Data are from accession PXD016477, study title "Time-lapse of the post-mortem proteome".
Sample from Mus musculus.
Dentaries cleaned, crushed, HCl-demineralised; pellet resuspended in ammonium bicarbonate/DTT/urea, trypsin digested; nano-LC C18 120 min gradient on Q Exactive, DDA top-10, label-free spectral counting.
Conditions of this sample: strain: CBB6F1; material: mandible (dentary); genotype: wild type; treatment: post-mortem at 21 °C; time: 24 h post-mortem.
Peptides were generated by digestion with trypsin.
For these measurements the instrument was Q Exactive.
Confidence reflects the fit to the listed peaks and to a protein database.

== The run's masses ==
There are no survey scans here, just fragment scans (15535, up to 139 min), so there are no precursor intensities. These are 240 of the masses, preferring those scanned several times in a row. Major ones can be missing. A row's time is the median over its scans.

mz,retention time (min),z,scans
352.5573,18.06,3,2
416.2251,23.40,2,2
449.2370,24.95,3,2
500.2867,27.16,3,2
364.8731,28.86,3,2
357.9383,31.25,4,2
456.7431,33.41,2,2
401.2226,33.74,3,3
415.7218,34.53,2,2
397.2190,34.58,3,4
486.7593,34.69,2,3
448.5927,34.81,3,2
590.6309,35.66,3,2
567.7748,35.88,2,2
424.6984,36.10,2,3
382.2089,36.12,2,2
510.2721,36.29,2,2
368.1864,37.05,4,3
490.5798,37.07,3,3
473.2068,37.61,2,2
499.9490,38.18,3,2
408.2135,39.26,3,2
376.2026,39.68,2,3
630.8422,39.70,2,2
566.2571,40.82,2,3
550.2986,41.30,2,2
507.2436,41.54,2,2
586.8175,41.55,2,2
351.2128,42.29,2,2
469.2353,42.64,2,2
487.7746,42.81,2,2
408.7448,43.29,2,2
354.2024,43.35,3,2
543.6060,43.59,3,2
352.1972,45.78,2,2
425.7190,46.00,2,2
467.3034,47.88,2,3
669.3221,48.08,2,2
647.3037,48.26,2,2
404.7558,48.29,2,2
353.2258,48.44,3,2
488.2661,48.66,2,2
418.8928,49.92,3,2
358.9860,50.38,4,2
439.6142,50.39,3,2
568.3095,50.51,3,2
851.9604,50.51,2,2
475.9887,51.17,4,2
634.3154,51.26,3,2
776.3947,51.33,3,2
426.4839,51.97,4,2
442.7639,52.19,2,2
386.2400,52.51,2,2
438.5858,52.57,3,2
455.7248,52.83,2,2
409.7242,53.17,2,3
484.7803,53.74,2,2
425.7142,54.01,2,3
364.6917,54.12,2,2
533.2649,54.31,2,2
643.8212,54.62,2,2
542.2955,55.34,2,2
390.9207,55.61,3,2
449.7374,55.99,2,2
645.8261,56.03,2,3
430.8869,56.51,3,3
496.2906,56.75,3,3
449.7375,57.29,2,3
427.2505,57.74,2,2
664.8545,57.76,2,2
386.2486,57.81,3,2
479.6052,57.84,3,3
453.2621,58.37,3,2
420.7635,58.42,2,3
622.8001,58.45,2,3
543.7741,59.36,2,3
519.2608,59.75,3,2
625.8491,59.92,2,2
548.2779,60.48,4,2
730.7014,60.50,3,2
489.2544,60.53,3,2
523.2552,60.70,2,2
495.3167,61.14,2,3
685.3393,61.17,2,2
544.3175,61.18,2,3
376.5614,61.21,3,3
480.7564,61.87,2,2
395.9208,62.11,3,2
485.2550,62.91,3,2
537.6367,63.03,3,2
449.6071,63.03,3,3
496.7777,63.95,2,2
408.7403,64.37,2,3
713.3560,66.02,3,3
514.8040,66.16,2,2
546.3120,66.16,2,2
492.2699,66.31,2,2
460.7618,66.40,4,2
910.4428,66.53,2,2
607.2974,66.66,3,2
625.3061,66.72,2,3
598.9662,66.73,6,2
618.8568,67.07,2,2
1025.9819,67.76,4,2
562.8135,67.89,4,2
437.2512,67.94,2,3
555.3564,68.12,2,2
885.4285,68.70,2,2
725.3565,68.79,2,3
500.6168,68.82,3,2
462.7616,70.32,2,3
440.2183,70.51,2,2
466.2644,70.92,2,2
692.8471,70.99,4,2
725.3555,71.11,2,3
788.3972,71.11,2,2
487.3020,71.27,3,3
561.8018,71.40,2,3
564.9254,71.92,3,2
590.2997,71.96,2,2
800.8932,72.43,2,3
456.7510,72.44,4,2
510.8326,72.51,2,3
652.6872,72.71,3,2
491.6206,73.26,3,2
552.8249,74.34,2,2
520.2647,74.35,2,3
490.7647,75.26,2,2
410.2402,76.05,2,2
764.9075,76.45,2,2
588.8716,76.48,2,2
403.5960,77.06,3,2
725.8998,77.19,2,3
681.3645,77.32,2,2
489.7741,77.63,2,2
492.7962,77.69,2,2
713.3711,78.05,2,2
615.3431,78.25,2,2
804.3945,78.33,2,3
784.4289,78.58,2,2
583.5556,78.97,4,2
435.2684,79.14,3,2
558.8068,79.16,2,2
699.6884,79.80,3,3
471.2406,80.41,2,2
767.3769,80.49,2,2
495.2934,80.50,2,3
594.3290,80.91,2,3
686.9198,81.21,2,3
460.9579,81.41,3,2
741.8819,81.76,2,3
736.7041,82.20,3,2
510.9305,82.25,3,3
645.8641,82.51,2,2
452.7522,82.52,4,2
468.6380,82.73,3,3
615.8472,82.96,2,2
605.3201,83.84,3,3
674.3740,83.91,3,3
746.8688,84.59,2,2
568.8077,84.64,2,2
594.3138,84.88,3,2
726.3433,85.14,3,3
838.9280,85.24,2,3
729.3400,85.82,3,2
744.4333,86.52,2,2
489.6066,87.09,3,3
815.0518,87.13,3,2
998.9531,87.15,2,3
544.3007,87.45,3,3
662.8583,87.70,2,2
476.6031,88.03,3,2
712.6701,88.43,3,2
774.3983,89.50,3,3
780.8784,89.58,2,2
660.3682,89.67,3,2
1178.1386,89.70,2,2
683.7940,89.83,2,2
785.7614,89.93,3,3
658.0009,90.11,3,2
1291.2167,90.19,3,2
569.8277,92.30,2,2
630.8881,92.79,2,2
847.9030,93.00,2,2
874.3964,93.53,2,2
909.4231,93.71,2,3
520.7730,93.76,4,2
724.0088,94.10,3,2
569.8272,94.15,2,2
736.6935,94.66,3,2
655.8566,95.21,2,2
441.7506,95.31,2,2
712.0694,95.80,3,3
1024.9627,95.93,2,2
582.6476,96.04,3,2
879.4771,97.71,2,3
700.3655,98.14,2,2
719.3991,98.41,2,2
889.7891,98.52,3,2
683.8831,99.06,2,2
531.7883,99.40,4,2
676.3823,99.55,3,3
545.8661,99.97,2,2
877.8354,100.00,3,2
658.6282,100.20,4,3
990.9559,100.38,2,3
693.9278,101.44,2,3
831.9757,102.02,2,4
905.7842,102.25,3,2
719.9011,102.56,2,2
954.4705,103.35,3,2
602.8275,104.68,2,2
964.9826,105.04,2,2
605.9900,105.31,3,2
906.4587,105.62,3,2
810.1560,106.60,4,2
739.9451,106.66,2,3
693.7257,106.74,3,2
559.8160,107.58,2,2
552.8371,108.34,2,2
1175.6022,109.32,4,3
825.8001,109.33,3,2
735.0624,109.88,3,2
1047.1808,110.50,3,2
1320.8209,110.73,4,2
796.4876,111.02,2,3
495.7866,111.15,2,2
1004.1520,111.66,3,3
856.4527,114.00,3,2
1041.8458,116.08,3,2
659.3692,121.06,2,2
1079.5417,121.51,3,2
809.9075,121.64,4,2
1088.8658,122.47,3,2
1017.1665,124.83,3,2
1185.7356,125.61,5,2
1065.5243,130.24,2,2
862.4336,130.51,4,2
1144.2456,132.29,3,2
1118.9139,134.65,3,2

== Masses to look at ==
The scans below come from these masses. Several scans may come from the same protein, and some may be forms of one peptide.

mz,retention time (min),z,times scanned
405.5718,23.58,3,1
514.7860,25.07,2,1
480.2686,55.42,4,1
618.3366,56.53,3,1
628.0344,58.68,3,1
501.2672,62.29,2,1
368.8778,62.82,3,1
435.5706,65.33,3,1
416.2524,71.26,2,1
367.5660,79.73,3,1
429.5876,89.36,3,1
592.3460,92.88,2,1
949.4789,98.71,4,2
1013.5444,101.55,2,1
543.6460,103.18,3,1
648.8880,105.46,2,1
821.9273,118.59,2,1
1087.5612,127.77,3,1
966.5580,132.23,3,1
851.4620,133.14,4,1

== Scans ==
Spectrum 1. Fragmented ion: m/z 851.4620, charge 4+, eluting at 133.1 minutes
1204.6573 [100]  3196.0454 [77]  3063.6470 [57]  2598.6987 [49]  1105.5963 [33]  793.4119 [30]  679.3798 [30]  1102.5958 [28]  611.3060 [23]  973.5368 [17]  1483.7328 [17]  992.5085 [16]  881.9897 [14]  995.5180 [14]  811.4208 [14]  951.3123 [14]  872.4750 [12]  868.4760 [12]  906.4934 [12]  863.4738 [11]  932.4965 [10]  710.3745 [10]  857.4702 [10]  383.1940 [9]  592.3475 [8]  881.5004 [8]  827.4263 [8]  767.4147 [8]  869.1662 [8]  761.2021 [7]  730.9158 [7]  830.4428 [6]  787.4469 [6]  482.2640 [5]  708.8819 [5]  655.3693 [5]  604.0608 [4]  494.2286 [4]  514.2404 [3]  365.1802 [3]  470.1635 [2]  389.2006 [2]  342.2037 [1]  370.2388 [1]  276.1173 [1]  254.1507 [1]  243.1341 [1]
Assignment: LIDLHSPSEIVKQITSISIEPGVEVEVTIADA, 0.90
Labelled peaks: y3 at 276.1173, y4 at 389.2006, b3 at 342.2037, b5 at 592.3475, b6 at 679.3798, b8 at 863.4738, b9 at 992.5085, b10 at 1105.5963, b11 at 1204.6573, b13++ at 730.9158, b14++ at 787.4469, b16++ at 881.5004, b20++ at 1102.5958, b16-H2O++ at 872.4750, internal PGV at 254.1507, internal EPGV at 383.1940, internal PGVEV at 482.2640, internal PGVEVE at 611.3060

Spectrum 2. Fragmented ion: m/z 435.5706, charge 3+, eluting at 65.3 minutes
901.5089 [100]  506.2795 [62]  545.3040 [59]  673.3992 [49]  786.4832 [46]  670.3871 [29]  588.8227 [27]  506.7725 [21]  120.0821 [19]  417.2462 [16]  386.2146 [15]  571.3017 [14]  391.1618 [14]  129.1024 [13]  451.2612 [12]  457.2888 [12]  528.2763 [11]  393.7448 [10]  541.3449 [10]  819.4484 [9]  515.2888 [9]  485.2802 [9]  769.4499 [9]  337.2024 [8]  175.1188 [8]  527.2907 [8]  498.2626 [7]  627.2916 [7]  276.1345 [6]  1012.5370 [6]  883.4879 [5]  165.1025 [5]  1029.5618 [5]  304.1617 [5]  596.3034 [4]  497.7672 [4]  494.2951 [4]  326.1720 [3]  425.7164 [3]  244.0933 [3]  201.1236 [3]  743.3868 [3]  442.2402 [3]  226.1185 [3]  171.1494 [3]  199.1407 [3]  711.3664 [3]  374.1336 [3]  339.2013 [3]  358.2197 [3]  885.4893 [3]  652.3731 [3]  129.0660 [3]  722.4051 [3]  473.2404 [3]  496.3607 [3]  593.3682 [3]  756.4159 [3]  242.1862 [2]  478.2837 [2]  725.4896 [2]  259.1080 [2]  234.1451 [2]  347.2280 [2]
Assignment: GAFQDLKQLER, 0.99
Labelled peaks: y1 at 175.1188, y2 at 304.1617, y3 at 417.2462, y4 at 545.3040, y5 at 673.3992, y5++ at 337.2024, y6 at 786.4832, y6++ at 393.7448, y7 at 901.5089, y7++ at 451.2612, y8 at 1029.5618, y8++ at 515.2888, y9++ at 588.8227, b2 at 129.0660, b3 at 276.1345, y4-H2O at 527.2907, y4-NH3 at 528.2763, y6-NH3 at 769.4499, y8-NH3 at 1012.5370, y8-H2O++ at 506.2795, y8-NH3++ at 506.7725, internal LK at 242.1862, internal QD at 244.0933, internal FQD at 391.1618, F immonium at 120.0821

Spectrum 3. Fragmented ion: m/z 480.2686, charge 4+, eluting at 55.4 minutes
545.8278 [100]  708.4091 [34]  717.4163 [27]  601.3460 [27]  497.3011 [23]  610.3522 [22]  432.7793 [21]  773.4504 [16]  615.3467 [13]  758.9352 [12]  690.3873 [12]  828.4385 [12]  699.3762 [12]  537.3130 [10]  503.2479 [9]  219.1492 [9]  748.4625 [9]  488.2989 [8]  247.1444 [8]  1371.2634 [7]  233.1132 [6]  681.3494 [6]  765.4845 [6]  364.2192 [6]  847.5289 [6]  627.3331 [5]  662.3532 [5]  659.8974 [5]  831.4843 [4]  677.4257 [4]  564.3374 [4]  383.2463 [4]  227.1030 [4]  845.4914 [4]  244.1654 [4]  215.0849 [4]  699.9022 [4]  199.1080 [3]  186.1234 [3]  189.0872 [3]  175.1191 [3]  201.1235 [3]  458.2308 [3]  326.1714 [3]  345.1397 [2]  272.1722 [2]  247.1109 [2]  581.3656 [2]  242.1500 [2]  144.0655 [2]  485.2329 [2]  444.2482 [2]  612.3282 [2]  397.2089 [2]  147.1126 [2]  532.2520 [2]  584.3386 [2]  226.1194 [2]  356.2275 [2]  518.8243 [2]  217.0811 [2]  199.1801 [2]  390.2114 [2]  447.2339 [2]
Assignment: DTGKTPVEPEVAIHRIR, 0.99
Labelled peaks: y1 at 175.1191, y4 at 581.3656, y6 at 765.4845, y6++ at 383.2463, y7++ at 432.7793, y8++ at 497.3011, y9++ at 545.8278, y9+++ at 364.2192, y10++ at 610.3522, y12++ at 708.4091, y13++ at 758.9352, b2 at 217.0811, b5 at 503.2479, b7 at 699.3762, y4-NH3 at 564.3374, y5-NH3 at 677.4257, y6-NH3 at 748.4625, y7-NH3 at 847.5289, y8-H2O++ at 488.2989, y9-NH3++ at 537.3130, y10-H2O++ at 601.3460, y12-NH3++ at 699.9022, b5-H2O at 485.2329, b7-H2O at 681.3494, a2 at 189.0872, internal GK at 186.1234, internal TP at 199.1080, internal EP at 227.1030, internal PVE at 326.1714, internal PEVA at 397.2089

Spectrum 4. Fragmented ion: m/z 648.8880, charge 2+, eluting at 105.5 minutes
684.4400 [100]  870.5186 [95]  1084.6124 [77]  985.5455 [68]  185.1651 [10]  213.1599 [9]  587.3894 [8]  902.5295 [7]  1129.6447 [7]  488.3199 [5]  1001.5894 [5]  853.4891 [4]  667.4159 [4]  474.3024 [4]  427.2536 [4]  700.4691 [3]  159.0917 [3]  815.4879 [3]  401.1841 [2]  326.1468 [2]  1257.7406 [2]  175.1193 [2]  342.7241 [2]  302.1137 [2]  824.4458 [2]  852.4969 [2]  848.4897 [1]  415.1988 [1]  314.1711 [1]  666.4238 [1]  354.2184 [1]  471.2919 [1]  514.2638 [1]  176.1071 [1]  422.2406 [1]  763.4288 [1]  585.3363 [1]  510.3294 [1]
Assignment: LVVDWPVTLVR, 0.99
Labelled peaks: y1 at 175.1193, y4 at 488.3199, y5 at 587.3894, y6 at 684.4400, y6++ at 342.7241, y7 at 870.5186, y8 at 985.5455, y9 at 1084.6124, b2 at 213.1599, b4 at 427.2536, y4-NH3 at 471.2919, y6-H2O at 666.4238, y6-NH3 at 667.4159, y7-NH3 at 853.4891, a2 at 185.1651, internal DW at 302.1137, internal VVD at 314.1711, internal VDW at 401.1841, internal PVTLV at 510.3294, W immonium at 159.0917

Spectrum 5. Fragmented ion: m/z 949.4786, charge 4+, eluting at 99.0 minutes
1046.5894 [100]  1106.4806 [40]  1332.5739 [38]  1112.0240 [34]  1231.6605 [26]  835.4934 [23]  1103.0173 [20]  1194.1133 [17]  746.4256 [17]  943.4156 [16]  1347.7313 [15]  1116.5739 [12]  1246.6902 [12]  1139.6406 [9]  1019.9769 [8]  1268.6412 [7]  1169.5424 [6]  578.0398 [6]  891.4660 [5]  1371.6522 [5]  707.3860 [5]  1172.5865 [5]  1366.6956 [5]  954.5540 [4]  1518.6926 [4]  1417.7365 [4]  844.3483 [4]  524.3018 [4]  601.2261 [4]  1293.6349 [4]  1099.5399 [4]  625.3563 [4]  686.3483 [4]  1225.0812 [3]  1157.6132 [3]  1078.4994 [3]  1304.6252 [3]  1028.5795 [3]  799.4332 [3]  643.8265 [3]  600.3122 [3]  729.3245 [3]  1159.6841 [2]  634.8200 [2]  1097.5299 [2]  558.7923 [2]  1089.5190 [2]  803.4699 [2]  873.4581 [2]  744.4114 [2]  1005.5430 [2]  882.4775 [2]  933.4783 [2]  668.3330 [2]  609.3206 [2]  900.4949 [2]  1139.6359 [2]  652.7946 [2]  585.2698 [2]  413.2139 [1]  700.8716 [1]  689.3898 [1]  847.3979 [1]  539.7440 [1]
Assignment: PDSWDKDVYPEPPSRTPAPSPQTSLPNPITYLTK, 0.90
Labelled peaks: y5 at 625.3563, y7 at 835.4934, y9 at 1046.5894, y10 at 1159.6841, b5 at 601.2261, b6 at 729.3245, b7 at 844.3483, b8 at 943.4156, b9 at 1106.4806, b11 at 1332.5739, b18++ at 1019.9769, b20++ at 1112.0240, y9-H2O at 1028.5795, y26-H2O++ at 1417.7365, b20-H2O++ at 1103.0173, internal PNPITY at 686.3483, internal PITYLT at 689.3898

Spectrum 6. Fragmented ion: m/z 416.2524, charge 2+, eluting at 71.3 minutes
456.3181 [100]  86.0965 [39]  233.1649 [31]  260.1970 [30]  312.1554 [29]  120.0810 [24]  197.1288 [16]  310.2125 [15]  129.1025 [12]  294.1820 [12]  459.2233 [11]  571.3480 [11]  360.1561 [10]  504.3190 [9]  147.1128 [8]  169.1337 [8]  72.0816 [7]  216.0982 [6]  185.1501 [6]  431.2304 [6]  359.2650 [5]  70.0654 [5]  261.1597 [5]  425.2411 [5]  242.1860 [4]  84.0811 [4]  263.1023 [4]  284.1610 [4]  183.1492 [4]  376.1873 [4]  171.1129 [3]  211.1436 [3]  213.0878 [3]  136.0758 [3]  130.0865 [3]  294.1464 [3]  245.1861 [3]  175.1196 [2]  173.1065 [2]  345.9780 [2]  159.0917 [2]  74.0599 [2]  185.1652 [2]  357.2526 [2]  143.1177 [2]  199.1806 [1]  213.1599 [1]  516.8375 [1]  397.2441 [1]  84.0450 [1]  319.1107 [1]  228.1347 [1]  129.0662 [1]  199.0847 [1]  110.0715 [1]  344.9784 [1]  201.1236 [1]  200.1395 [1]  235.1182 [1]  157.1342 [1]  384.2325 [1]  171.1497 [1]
Assignment: LFDPVIK, 0.95
Labelled peaks: y1 at 147.1128, y2 at 260.1970, y3 at 359.2650, y4 at 456.3181, y5 at 571.3480, b2 at 261.1597, b3 at 376.1873, y1-H2O at 129.1025, y1-NH3 at 130.0865, y2-H2O at 242.1860, a2 at 233.1649, internal PV-CO at 169.1337, internal VI-CO at 185.1652, internal PV at 197.1288, internal DP at 213.0878, internal VI at 213.1599, internal FD at 263.1023, internal PVI at 310.2125, internal DPV at 312.1554, internal FDP at 360.1561, internal DPVI at 425.2411, internal FDPV at 459.2233, P immonium at 70.0654, V immonium at 72.0816, K-NH3 immonium at 84.0811, L/I immonium at 86.0965, F immonium at 120.0810

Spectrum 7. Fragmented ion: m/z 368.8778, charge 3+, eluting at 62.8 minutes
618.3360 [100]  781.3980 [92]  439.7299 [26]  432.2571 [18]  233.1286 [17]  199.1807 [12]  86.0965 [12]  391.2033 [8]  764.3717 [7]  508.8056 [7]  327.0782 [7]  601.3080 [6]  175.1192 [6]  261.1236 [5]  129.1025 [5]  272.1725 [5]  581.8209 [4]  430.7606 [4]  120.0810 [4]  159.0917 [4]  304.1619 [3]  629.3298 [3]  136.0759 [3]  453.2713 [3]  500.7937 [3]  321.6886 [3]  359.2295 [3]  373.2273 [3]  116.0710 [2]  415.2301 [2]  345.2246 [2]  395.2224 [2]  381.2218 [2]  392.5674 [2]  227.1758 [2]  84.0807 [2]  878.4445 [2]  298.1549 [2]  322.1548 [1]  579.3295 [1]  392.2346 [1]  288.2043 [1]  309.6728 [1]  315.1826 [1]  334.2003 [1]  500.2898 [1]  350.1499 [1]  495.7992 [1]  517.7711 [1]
Assignment: LLPYWKER, 0.99
Labelled peaks: y1 at 175.1192, y2 at 304.1619, y3 at 432.2571, y4 at 618.3360, y4++ at 309.6728, y5 at 781.3980, y5++ at 391.2033, y6 at 878.4445, y6++ at 439.7299, b2 at 227.1758, y3-NH3 at 415.2301, y4-NH3 at 601.3080, y5-NH3 at 764.3717, b6-H2O++ at 392.2346, a2 at 199.1807, internal PY-CO at 233.1286, internal PY at 261.1236, internal WK at 315.1826, internal YW-CO at 322.1548, internal YW at 350.1499, K-NH3 immonium at 84.0807, L/I immonium at 86.0965, Y immonium at 136.0759, W immonium at 159.0917

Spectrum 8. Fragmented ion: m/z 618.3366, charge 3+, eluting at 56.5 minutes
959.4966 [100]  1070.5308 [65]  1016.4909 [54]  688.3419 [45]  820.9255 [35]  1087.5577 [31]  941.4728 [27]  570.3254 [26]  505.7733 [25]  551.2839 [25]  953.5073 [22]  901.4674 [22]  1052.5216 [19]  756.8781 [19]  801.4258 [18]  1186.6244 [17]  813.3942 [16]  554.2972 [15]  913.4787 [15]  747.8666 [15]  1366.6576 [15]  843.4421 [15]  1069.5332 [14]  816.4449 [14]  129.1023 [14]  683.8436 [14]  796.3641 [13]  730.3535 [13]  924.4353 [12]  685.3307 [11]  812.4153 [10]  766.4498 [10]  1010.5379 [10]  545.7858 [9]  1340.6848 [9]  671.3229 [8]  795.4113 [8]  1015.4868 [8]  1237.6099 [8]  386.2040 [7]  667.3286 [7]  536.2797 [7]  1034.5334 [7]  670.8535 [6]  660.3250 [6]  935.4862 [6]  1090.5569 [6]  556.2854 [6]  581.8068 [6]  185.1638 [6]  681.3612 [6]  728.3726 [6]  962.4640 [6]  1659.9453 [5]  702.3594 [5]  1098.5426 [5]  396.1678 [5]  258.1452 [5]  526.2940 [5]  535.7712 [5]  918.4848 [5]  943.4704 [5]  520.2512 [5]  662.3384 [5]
Assignment: VLKGDGPVQGTIHFEQK, 0.99
Labelled peaks: y4 at 551.2839, y5 at 688.3419, y6 at 801.4258, y8 at 959.4966, y9 at 1087.5577, y10 at 1186.6244, y12++ at 670.8535, y13++ at 728.3726, y14++ at 756.8781, y15++ at 820.9255, b6 at 570.3254, b8 at 766.4498, y1-H2O at 129.1023, y2-NH3 at 258.1452, y3-H2O at 386.2040, y5-NH3 at 671.3229, y9-NH3 at 1070.5308, y9-NH3++ at 535.7712, y12-NH3++ at 662.3384, y14-H2O++ at 747.8666, y15-NH3++ at 812.4153, a2 at 185.1638

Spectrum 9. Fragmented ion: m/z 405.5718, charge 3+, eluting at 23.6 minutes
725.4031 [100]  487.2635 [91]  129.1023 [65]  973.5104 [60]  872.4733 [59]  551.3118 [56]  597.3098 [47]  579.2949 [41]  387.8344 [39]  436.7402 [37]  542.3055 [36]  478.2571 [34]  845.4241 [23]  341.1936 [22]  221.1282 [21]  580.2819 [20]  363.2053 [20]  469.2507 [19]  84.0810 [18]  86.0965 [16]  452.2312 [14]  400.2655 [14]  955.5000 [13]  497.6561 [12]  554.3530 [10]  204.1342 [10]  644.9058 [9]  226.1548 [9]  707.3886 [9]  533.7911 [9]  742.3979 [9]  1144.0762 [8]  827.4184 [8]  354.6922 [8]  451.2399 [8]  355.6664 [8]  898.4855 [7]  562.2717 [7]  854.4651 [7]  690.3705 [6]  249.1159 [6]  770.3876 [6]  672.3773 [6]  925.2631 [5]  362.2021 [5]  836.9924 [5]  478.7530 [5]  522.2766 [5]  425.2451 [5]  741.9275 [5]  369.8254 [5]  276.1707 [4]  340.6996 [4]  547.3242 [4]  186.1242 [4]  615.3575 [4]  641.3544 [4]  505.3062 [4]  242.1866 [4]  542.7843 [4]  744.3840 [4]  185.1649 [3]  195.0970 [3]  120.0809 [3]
Assignment: IKTFKQQHGK, 0.99
Labelled peaks: y2 at 204.1342, y3 at 341.1936, y4 at 469.2507, y5 at 597.3098, y6 at 725.4031, y6++ at 363.2053, y7 at 872.4733, y7++ at 436.7402, y8++ at 487.2635, y9++ at 551.3118, b2 at 242.1866, y1-H2O at 129.1023, y2-H2O at 186.1242, y4-H2O at 451.2399, y5-NH3 at 580.2819, y6-NH3++ at 354.6922, y8-H2O++ at 478.2571, y8-NH3++ at 478.7530, y9-H2O++ at 542.3055, internal FK at 276.1707, internal KQQH at 522.2766, K-NH3 immonium at 84.0810, L/I immonium at 86.0965, F immonium at 120.0809

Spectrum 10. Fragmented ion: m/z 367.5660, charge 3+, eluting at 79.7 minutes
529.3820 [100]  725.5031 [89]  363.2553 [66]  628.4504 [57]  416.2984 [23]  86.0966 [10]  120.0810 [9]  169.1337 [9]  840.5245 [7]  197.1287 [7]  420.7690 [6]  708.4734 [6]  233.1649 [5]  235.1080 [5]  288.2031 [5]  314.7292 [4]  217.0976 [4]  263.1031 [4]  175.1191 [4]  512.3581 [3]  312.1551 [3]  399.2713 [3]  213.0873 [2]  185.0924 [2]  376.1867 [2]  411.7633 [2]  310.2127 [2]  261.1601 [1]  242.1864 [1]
Compared with scan 6, the neutral mass is about 269.19 Da heavier. The peaks in common include scan 6's b2 and b3. Moved by the same mass: scan 6's y1 to 416.2984 (y3 here), y2 to 529.3820 (y4 here), y3 to 628.4504 (y5 here), y4 to 725.5031 (y6 here), y5 to 840.5245 (y7 here).
Assignment: LFDPVIKLR, 0.99
Labelled peaks: y1 at 175.1191, y2 at 288.2031, y3 at 416.2984, y4 at 529.3820, y5 at 628.4504, y5++ at 314.7292, y6 at 725.5031, y6++ at 363.2553, y7 at 840.5245, y7++ at 420.7690, b2 at 261.1601, b3 at 376.1867, y3-NH3 at 399.2713, y4-NH3 at 512.3581, y6-NH3 at 708.4734, y7-H2O++ at 411.7633, a2 at 233.1649, internal PV-CO at 169.1337, internal DP-CO at 185.0924, internal PV at 197.1287, internal DP at 213.0873, internal FD-CO at 235.1080, internal IK at 242.1864, internal FD at 263.1031, internal PVI at 310.2127, internal DPV at 312.1551, L/I immonium at 86.0966, F immonium at 120.0810

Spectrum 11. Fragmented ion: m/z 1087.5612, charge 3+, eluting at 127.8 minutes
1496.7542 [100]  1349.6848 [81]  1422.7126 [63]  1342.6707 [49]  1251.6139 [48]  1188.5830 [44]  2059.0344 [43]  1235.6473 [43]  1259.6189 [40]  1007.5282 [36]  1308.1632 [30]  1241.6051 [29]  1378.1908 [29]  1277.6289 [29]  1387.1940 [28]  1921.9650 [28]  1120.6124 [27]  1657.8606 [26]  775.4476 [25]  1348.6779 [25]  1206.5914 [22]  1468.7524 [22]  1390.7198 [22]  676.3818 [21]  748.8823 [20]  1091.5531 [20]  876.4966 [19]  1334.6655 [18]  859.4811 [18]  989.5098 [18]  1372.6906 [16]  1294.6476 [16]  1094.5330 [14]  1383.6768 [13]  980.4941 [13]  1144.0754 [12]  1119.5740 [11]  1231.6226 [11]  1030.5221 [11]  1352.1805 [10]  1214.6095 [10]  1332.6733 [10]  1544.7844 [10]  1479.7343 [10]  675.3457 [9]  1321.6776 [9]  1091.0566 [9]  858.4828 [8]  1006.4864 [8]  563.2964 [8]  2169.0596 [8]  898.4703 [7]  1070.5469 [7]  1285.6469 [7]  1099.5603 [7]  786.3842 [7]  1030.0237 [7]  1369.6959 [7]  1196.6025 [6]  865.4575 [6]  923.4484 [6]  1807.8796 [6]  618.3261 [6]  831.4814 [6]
Assignment: AALPSHVVTMLDNFPTNLHPMSQLSAAITAL, 0.99
Labelled peaks: y25++ at 1342.6707, b7 at 676.3818, b8 at 775.4476, b9 at 876.4966, b10 at 1007.5282, b11 at 1120.6124, b12 at 1235.6473, b12++ at 618.3261, b13 at 1349.6848, b13++ at 675.3457, b14 at 1496.7542, b14++ at 748.8823, b18 at 1921.9650, b19 at 2059.0344, b19++ at 1030.0237, b21++ at 1144.0754, b23++ at 1251.6139, b24++ at 1308.1632, b26++ at 1387.1940, b27++ at 1422.7126, y13-H2O at 1321.6776, b9-H2O at 858.4828, b10-H2O at 989.5098, b13-NH3 at 1332.6733, b14-NH3 at 1479.7343, b26-H2O++ at 1378.1908, a14 at 1468.7524, internal PTNLH at 563.2964, b19++ iso1 at 1030.5221

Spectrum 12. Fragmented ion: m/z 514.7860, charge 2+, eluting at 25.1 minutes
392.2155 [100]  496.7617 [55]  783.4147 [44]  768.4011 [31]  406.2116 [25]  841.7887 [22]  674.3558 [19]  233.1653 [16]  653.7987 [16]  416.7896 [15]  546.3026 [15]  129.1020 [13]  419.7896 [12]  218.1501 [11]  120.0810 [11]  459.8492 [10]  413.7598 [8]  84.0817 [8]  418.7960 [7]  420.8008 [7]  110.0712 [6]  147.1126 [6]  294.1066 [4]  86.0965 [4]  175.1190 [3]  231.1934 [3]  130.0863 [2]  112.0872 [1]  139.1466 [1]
Assignment: FIERQHAK, 0.98
Labelled peaks: y1 at 147.1126, y2 at 218.1501, y6 at 768.4011, b4 at 546.3026, b5 at 674.3558, b6++ at 406.2116, y1-H2O at 129.1020, y1-NH3 at 130.0863, a2 at 233.1653, K-NH3 immonium at 84.0817, L/I immonium at 86.0965, H immonium at 110.0712, R-NH3 immonium at 112.0872, F immonium at 120.0810

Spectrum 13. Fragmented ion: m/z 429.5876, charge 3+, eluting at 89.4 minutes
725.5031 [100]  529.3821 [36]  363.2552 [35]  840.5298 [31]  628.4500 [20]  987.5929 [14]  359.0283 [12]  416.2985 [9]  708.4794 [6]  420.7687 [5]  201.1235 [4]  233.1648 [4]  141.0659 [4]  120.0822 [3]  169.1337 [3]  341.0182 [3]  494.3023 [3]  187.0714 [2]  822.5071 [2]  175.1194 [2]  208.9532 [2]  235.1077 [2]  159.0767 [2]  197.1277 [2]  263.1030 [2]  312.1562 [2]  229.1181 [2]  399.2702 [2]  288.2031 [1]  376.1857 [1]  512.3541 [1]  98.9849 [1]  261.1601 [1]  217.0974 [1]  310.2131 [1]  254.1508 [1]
Compared with scan 10, this peptide measures about 186.06 Da heavier. Shared peaks include that scan's y2, y3, y4, y5, y6, y6++, y7 and y7++.
Assignment: ADLFDPVIKLR, 0.99
Labelled peaks: y1 at 175.1194, y2 at 288.2031, y3 at 416.2985, y4 at 529.3821, y5 at 628.4500, y6 at 725.5031, y6++ at 363.2552, y7 at 840.5298, y7++ at 420.7687, y8 at 987.5929, y8++ at 494.3023, b2 at 187.0714, y3-NH3 at 399.2702, y4-NH3 at 512.3541, y6-NH3 at 708.4794, a2 at 159.0767, internal PV-CO at 169.1337, internal PV at 197.1277, internal DL-CO at 201.1235, internal DL at 229.1181, internal LF-CO at 233.1648, internal FD-CO at 235.1077, internal LF at 261.1601, internal FD at 263.1030, internal PVI at 310.2131, internal DPV at 312.1562, internal DLF at 376.1857, F immonium at 120.0822

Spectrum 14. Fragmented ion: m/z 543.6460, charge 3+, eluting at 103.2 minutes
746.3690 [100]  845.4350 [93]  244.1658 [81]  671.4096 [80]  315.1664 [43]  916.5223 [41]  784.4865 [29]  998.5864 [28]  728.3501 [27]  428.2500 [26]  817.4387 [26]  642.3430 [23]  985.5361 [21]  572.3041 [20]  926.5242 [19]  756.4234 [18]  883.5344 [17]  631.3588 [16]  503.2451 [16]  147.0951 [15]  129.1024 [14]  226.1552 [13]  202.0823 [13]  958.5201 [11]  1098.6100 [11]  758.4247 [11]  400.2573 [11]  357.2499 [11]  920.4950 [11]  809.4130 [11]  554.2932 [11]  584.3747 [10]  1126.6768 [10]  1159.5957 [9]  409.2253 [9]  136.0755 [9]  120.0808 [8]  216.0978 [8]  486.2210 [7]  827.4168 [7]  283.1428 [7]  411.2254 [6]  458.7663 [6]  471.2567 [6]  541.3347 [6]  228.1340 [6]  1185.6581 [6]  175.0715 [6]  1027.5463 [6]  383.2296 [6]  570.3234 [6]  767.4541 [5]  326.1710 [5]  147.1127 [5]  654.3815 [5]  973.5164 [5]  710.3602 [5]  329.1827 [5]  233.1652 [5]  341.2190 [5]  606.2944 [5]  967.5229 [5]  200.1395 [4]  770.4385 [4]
Assignment: SSTNLKDVLSNLIPK, 0.99
Labelled peaks: y1 at 147.1127, y2 at 244.1658, y3 at 357.2499, y5 at 584.3747, y6 at 671.4096, y7 at 784.4865, y9 at 998.5864, y10 at 1126.6768, b2 at 175.0715, b5 at 503.2451, b7 at 746.3690, b8 at 845.4350, b9 at 958.5201, b11 at 1159.5957, y1-H2O at 129.1024, y2-H2O at 226.1552, y6-NH3 at 654.3815, b5-NH3 at 486.2210, b7-H2O at 728.3501, b10-H2O at 1027.5463, a8 at 817.4387, internal NL-CO at 200.1395, internal SN at 202.0823, internal TN at 216.0978, internal NL at 228.1340, internal LSN at 315.1664, internal TNL at 329.1827, internal NLI at 341.2190, internal LSNL at 428.2500, internal NLKD at 471.2567

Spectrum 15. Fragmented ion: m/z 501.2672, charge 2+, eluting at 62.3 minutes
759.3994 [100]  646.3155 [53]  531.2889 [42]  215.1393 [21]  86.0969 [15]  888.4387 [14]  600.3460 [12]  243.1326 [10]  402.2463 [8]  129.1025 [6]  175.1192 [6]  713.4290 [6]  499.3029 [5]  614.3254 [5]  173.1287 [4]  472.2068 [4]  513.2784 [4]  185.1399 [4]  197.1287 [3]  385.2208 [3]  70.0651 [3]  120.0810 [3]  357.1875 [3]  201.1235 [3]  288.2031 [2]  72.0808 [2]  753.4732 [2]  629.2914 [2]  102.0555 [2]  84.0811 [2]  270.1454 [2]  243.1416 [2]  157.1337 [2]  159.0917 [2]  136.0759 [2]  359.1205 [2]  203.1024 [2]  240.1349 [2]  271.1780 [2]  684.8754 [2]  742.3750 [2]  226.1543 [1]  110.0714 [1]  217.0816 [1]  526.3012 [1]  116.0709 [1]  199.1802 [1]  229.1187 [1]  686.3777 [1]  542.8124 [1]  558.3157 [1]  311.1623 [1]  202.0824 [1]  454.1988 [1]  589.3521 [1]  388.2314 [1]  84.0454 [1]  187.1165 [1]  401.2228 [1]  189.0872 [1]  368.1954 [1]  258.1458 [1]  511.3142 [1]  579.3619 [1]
Assignment: LELDENLR, 0.99
Labelled peaks: y1 at 175.1192, y2 at 288.2031, y3 at 402.2463, y4 at 531.2889, y5 at 646.3155, y6 at 759.3994, y7 at 888.4387, b2 at 243.1326, y2-NH3 at 271.1780, y3-NH3 at 385.2208, y4-H2O at 513.2784, y5-NH3 at 629.2914, y6-NH3 at 742.3750, a2 at 215.1393, internal LD-CO at 201.1235, internal LD at 229.1187, internal DEN at 359.1205, internal LDEN at 472.2068, E-H2O immonium at 84.0454, L/I immonium at 86.0969, E immonium at 102.0555

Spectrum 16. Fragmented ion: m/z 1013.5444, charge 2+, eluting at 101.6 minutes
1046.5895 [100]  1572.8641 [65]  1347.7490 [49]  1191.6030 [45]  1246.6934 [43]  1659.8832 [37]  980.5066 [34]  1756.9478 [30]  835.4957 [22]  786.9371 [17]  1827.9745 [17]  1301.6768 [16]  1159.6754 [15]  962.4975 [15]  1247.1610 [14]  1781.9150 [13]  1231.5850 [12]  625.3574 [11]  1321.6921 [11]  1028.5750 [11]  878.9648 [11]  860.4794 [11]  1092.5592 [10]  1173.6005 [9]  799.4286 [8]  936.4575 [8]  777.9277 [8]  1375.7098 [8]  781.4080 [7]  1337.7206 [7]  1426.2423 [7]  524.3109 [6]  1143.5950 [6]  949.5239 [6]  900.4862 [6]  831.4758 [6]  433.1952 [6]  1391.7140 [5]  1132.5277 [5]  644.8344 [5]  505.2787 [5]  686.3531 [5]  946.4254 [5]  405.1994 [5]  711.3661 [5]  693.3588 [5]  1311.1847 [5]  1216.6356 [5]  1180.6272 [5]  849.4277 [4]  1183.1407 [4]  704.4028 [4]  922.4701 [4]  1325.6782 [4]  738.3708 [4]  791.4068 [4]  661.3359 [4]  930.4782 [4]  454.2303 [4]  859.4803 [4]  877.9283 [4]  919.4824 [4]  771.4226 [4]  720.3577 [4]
Compared with scan 5, this peptide measures about 1768.81 Da lighter. Shared peaks include scan 5's y5, y7, y9 and y10.
Assignment: TPAPSPQTSLPNPITYLTK, 0.99
Labelled peaks: y4 at 524.3109, y5 at 625.3574, y7 at 835.4957, y9 at 1046.5895, y10 at 1159.6754, y11 at 1246.6934, y12 at 1347.7490, y14 at 1572.8641, y14++ at 786.9371, y15 at 1659.8832, y16 at 1756.9478, y17 at 1827.9745, b5 at 454.2303, b10 at 980.5066, b12 at 1191.6030, y9-H2O at 1028.5750, y14-H2O++ at 777.9277, b7-H2O at 661.3359, b10-H2O at 962.4975, b12-H2O at 1173.6005, internal PNPITY at 686.3531

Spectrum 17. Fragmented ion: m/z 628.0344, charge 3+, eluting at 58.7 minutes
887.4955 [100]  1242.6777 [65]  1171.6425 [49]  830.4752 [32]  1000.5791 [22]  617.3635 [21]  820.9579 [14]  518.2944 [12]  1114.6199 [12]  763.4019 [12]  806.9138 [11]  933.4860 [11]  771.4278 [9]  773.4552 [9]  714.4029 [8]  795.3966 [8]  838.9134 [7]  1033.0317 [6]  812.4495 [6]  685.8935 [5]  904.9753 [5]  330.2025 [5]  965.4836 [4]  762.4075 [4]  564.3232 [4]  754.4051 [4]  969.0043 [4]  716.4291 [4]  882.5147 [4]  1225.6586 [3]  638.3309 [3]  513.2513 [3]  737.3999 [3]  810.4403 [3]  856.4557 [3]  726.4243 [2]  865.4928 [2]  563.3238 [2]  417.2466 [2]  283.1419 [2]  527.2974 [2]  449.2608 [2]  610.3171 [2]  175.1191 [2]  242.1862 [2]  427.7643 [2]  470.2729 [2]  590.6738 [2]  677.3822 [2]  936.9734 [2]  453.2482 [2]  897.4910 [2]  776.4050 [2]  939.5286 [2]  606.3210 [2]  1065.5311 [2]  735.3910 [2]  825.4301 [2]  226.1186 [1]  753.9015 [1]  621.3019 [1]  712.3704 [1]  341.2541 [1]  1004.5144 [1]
Assignment: IKVNGKAGNLGGGVVTIER, 0.99
Labelled peaks: y1 at 175.1191, y3 at 417.2466, y4 at 518.2944, y5 at 617.3635, y6 at 716.4291, y7 at 773.4552, y8 at 830.4752, y9 at 887.4955, y10 at 1000.5791, y11 at 1114.6199, y12 at 1171.6425, y13 at 1242.6777, y14++ at 685.8935, y15++ at 714.4029, y16++ at 771.4278, y17++ at 820.9579, b2 at 242.1862, b3 at 341.2541, b9 at 882.5147, y13-NH3 at 1225.6586, y14-NH3++ at 677.3822, b9-NH3 at 865.4928

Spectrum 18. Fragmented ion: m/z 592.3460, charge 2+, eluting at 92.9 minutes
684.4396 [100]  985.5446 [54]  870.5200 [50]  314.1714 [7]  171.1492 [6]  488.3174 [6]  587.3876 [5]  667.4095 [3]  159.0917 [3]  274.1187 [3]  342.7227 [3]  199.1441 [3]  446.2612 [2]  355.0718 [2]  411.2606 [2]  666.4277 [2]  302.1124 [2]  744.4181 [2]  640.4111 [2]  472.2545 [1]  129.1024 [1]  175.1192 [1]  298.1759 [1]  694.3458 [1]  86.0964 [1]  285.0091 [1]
Relative to scan 4, this peptide measures about 113.08 Da lighter. Recurring here: scan 4's y1, y4, y5, y6, y6++, y7 and y8. Shifted by that mass: scan 4's b4 to 314.1714 (b3 here).
Assignment: VVDWPVTLVR, 0.99
Labelled peaks: y1 at 175.1192, y4 at 488.3174, y5 at 587.3876, y6 at 684.4396, y6++ at 342.7227, y7 at 870.5200, y8 at 985.5446, b2 at 199.1441, b3 at 314.1714, y6-H2O at 666.4277, y6-NH3 at 667.4095, a2 at 171.1492, internal DW-CO at 274.1187, internal PVT at 298.1759, internal DW at 302.1124, internal PVTL at 411.2606, L/I immonium at 86.0964, W immonium at 159.0917

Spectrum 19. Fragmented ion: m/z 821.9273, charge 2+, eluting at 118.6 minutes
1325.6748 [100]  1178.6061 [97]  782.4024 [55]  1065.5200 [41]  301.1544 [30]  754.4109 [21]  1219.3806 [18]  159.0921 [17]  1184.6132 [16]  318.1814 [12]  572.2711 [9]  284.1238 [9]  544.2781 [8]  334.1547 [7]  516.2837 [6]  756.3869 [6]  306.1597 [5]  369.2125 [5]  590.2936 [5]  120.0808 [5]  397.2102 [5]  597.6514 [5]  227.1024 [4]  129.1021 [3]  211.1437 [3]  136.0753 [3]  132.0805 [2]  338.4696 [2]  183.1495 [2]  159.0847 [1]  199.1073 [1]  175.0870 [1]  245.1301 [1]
Assignment: AKGGEEPLPEGLFWL, 0.90
Labelled peaks: y2 at 318.1814, b6 at 572.2711, b8 at 782.4024, b11 at 1065.5200, b12 at 1178.6061, b13 at 1325.6748, b14++ at 756.3869, a8 at 754.4109, internal PL-CO at 183.1495, internal EP-CO at 199.1073, internal PL at 211.1437, internal EP at 227.1024, internal PEG at 284.1238, internal FW-CO at 306.1597, internal FW at 334.1547, internal LPEG at 397.2102, internal PEGLF at 544.2781, F immonium at 120.0808, W immonium at 159.0921

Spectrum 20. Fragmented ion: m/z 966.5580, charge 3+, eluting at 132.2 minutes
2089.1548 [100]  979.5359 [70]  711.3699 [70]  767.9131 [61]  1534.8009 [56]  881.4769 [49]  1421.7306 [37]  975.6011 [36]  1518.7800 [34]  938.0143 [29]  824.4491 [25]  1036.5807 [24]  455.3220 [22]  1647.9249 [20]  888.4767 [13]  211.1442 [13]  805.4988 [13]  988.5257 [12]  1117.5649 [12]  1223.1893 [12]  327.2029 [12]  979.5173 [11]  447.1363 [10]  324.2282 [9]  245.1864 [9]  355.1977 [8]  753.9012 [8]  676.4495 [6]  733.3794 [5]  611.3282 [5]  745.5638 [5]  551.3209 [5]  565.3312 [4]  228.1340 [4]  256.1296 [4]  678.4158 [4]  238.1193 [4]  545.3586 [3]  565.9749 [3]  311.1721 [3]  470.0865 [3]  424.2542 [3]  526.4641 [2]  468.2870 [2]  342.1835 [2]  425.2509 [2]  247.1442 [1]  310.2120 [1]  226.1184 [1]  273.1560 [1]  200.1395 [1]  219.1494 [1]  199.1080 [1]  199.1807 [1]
Assignment: ALLKHLEGISDEDIINITLPTGVPILL, 0.90
Labelled peaks: y2 at 245.1864, y4 at 455.3220, b6 at 676.4495, b7 at 805.4988, b9 at 975.6011, b13 at 1421.7306, b13++ at 711.3699, b14 at 1534.8009, b14++ at 767.9131, b15 at 1647.9249, b15++ at 824.4491, b16++ at 881.4769, b17++ at 938.0143, b18++ at 988.5257, b19 at 2089.1548, b5-H2O at 545.3586, b18-H2O++ at 979.5359, b19-NH3++ at 1036.5807, internal PT at 199.1080, internal IN-CO at 200.1395, internal LP at 211.1442, internal IN at 228.1340, internal PTG-H2O at 238.1193, internal PTG at 256.1296, internal VPI at 310.2120, internal PIL at 324.2282, internal PTGV at 355.1977, internal SDED at 447.1363, internal PTGVPI at 565.3312

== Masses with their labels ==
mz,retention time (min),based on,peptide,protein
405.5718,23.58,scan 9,IKTFKQQHGK,Cs
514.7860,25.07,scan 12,FIERQHAK,Ndufb10
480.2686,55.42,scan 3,DTGKTPVEPEVAIHRIR,Rps20
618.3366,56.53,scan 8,VLKGDGPVQGTIHFEQK,Sod1
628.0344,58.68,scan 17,IKVNGKAGNLGGGVVTIER,Rpl22
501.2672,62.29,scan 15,LELDENLR,Bpgm
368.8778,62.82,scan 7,LLPYWKER,Bpgm
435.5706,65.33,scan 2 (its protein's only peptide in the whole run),GAFQDLKQLER,Slit3 (rests on one peptide)
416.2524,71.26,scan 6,LFDPVIK,Ckmt2
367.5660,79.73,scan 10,LFDPVIKLR,Ckmt2
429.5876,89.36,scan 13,ADLFDPVIKLR,Ckmt2
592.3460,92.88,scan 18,VVDWPVTLVR,Ndufb10
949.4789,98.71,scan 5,PDSWDKDVYPEPPSRTPAPSPQTSLPNPITYLTK,Ndufb10
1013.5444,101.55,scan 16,TPAPSPQTSLPNPITYLTK,Ndufb10
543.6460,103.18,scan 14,SSTNLKDVLSNLIPK,Cs
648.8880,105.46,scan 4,LVVDWPVTLVR,Ndufb10
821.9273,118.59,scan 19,AKGGEEPLPEGLFWL,Cs
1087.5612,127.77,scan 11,AALPSHVVTMLDNFPTNLHPMSQLSAAITAL,Cs
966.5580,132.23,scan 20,ALLKHLEGISDEDIINITLPTGVPILL,Bpgm
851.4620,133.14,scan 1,LIDLHSPSEIVKQITSISIEPGVEVEVTIADA,Rps20

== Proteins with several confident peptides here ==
- Scans 1 and 3: 2 peptides of Small ribosomal subunit protein uS10 (Rps20, P60867). These scans cover residues 5-21 and 88-119 of its 119 residues.
- Scans 4, 5, 12, 16 and 18: 5 peptides of NADH dehydrogenase [ubiquinone] 1 beta subcomplex subunit 10 (Ndufb10, Q9DCS9). These scans cover residues 2-35, 39-49 and 51-58 of its 176 residues.
- Scans 6, 10 and 13: 3 peptides of Creatine kinase S-type, mitochondrial (Ckmt2, Q6P8J7). These scans cover residues 120-130 of its 419 residues.
- Scans 7, 15 and 20: 3 peptides of Bisphosphoglycerate mutase (Bpgm, P15327). These scans cover residues 165-172 and 194-227 of its 259 residues.
- Scans 9, 11, 14 and 19: 4 peptides of Citrate synthase, mitochondrial (Cs, Q9CZU6). These scans cover residues 29-43, 48-57, 108-122 and 145-175 of its 464 residues.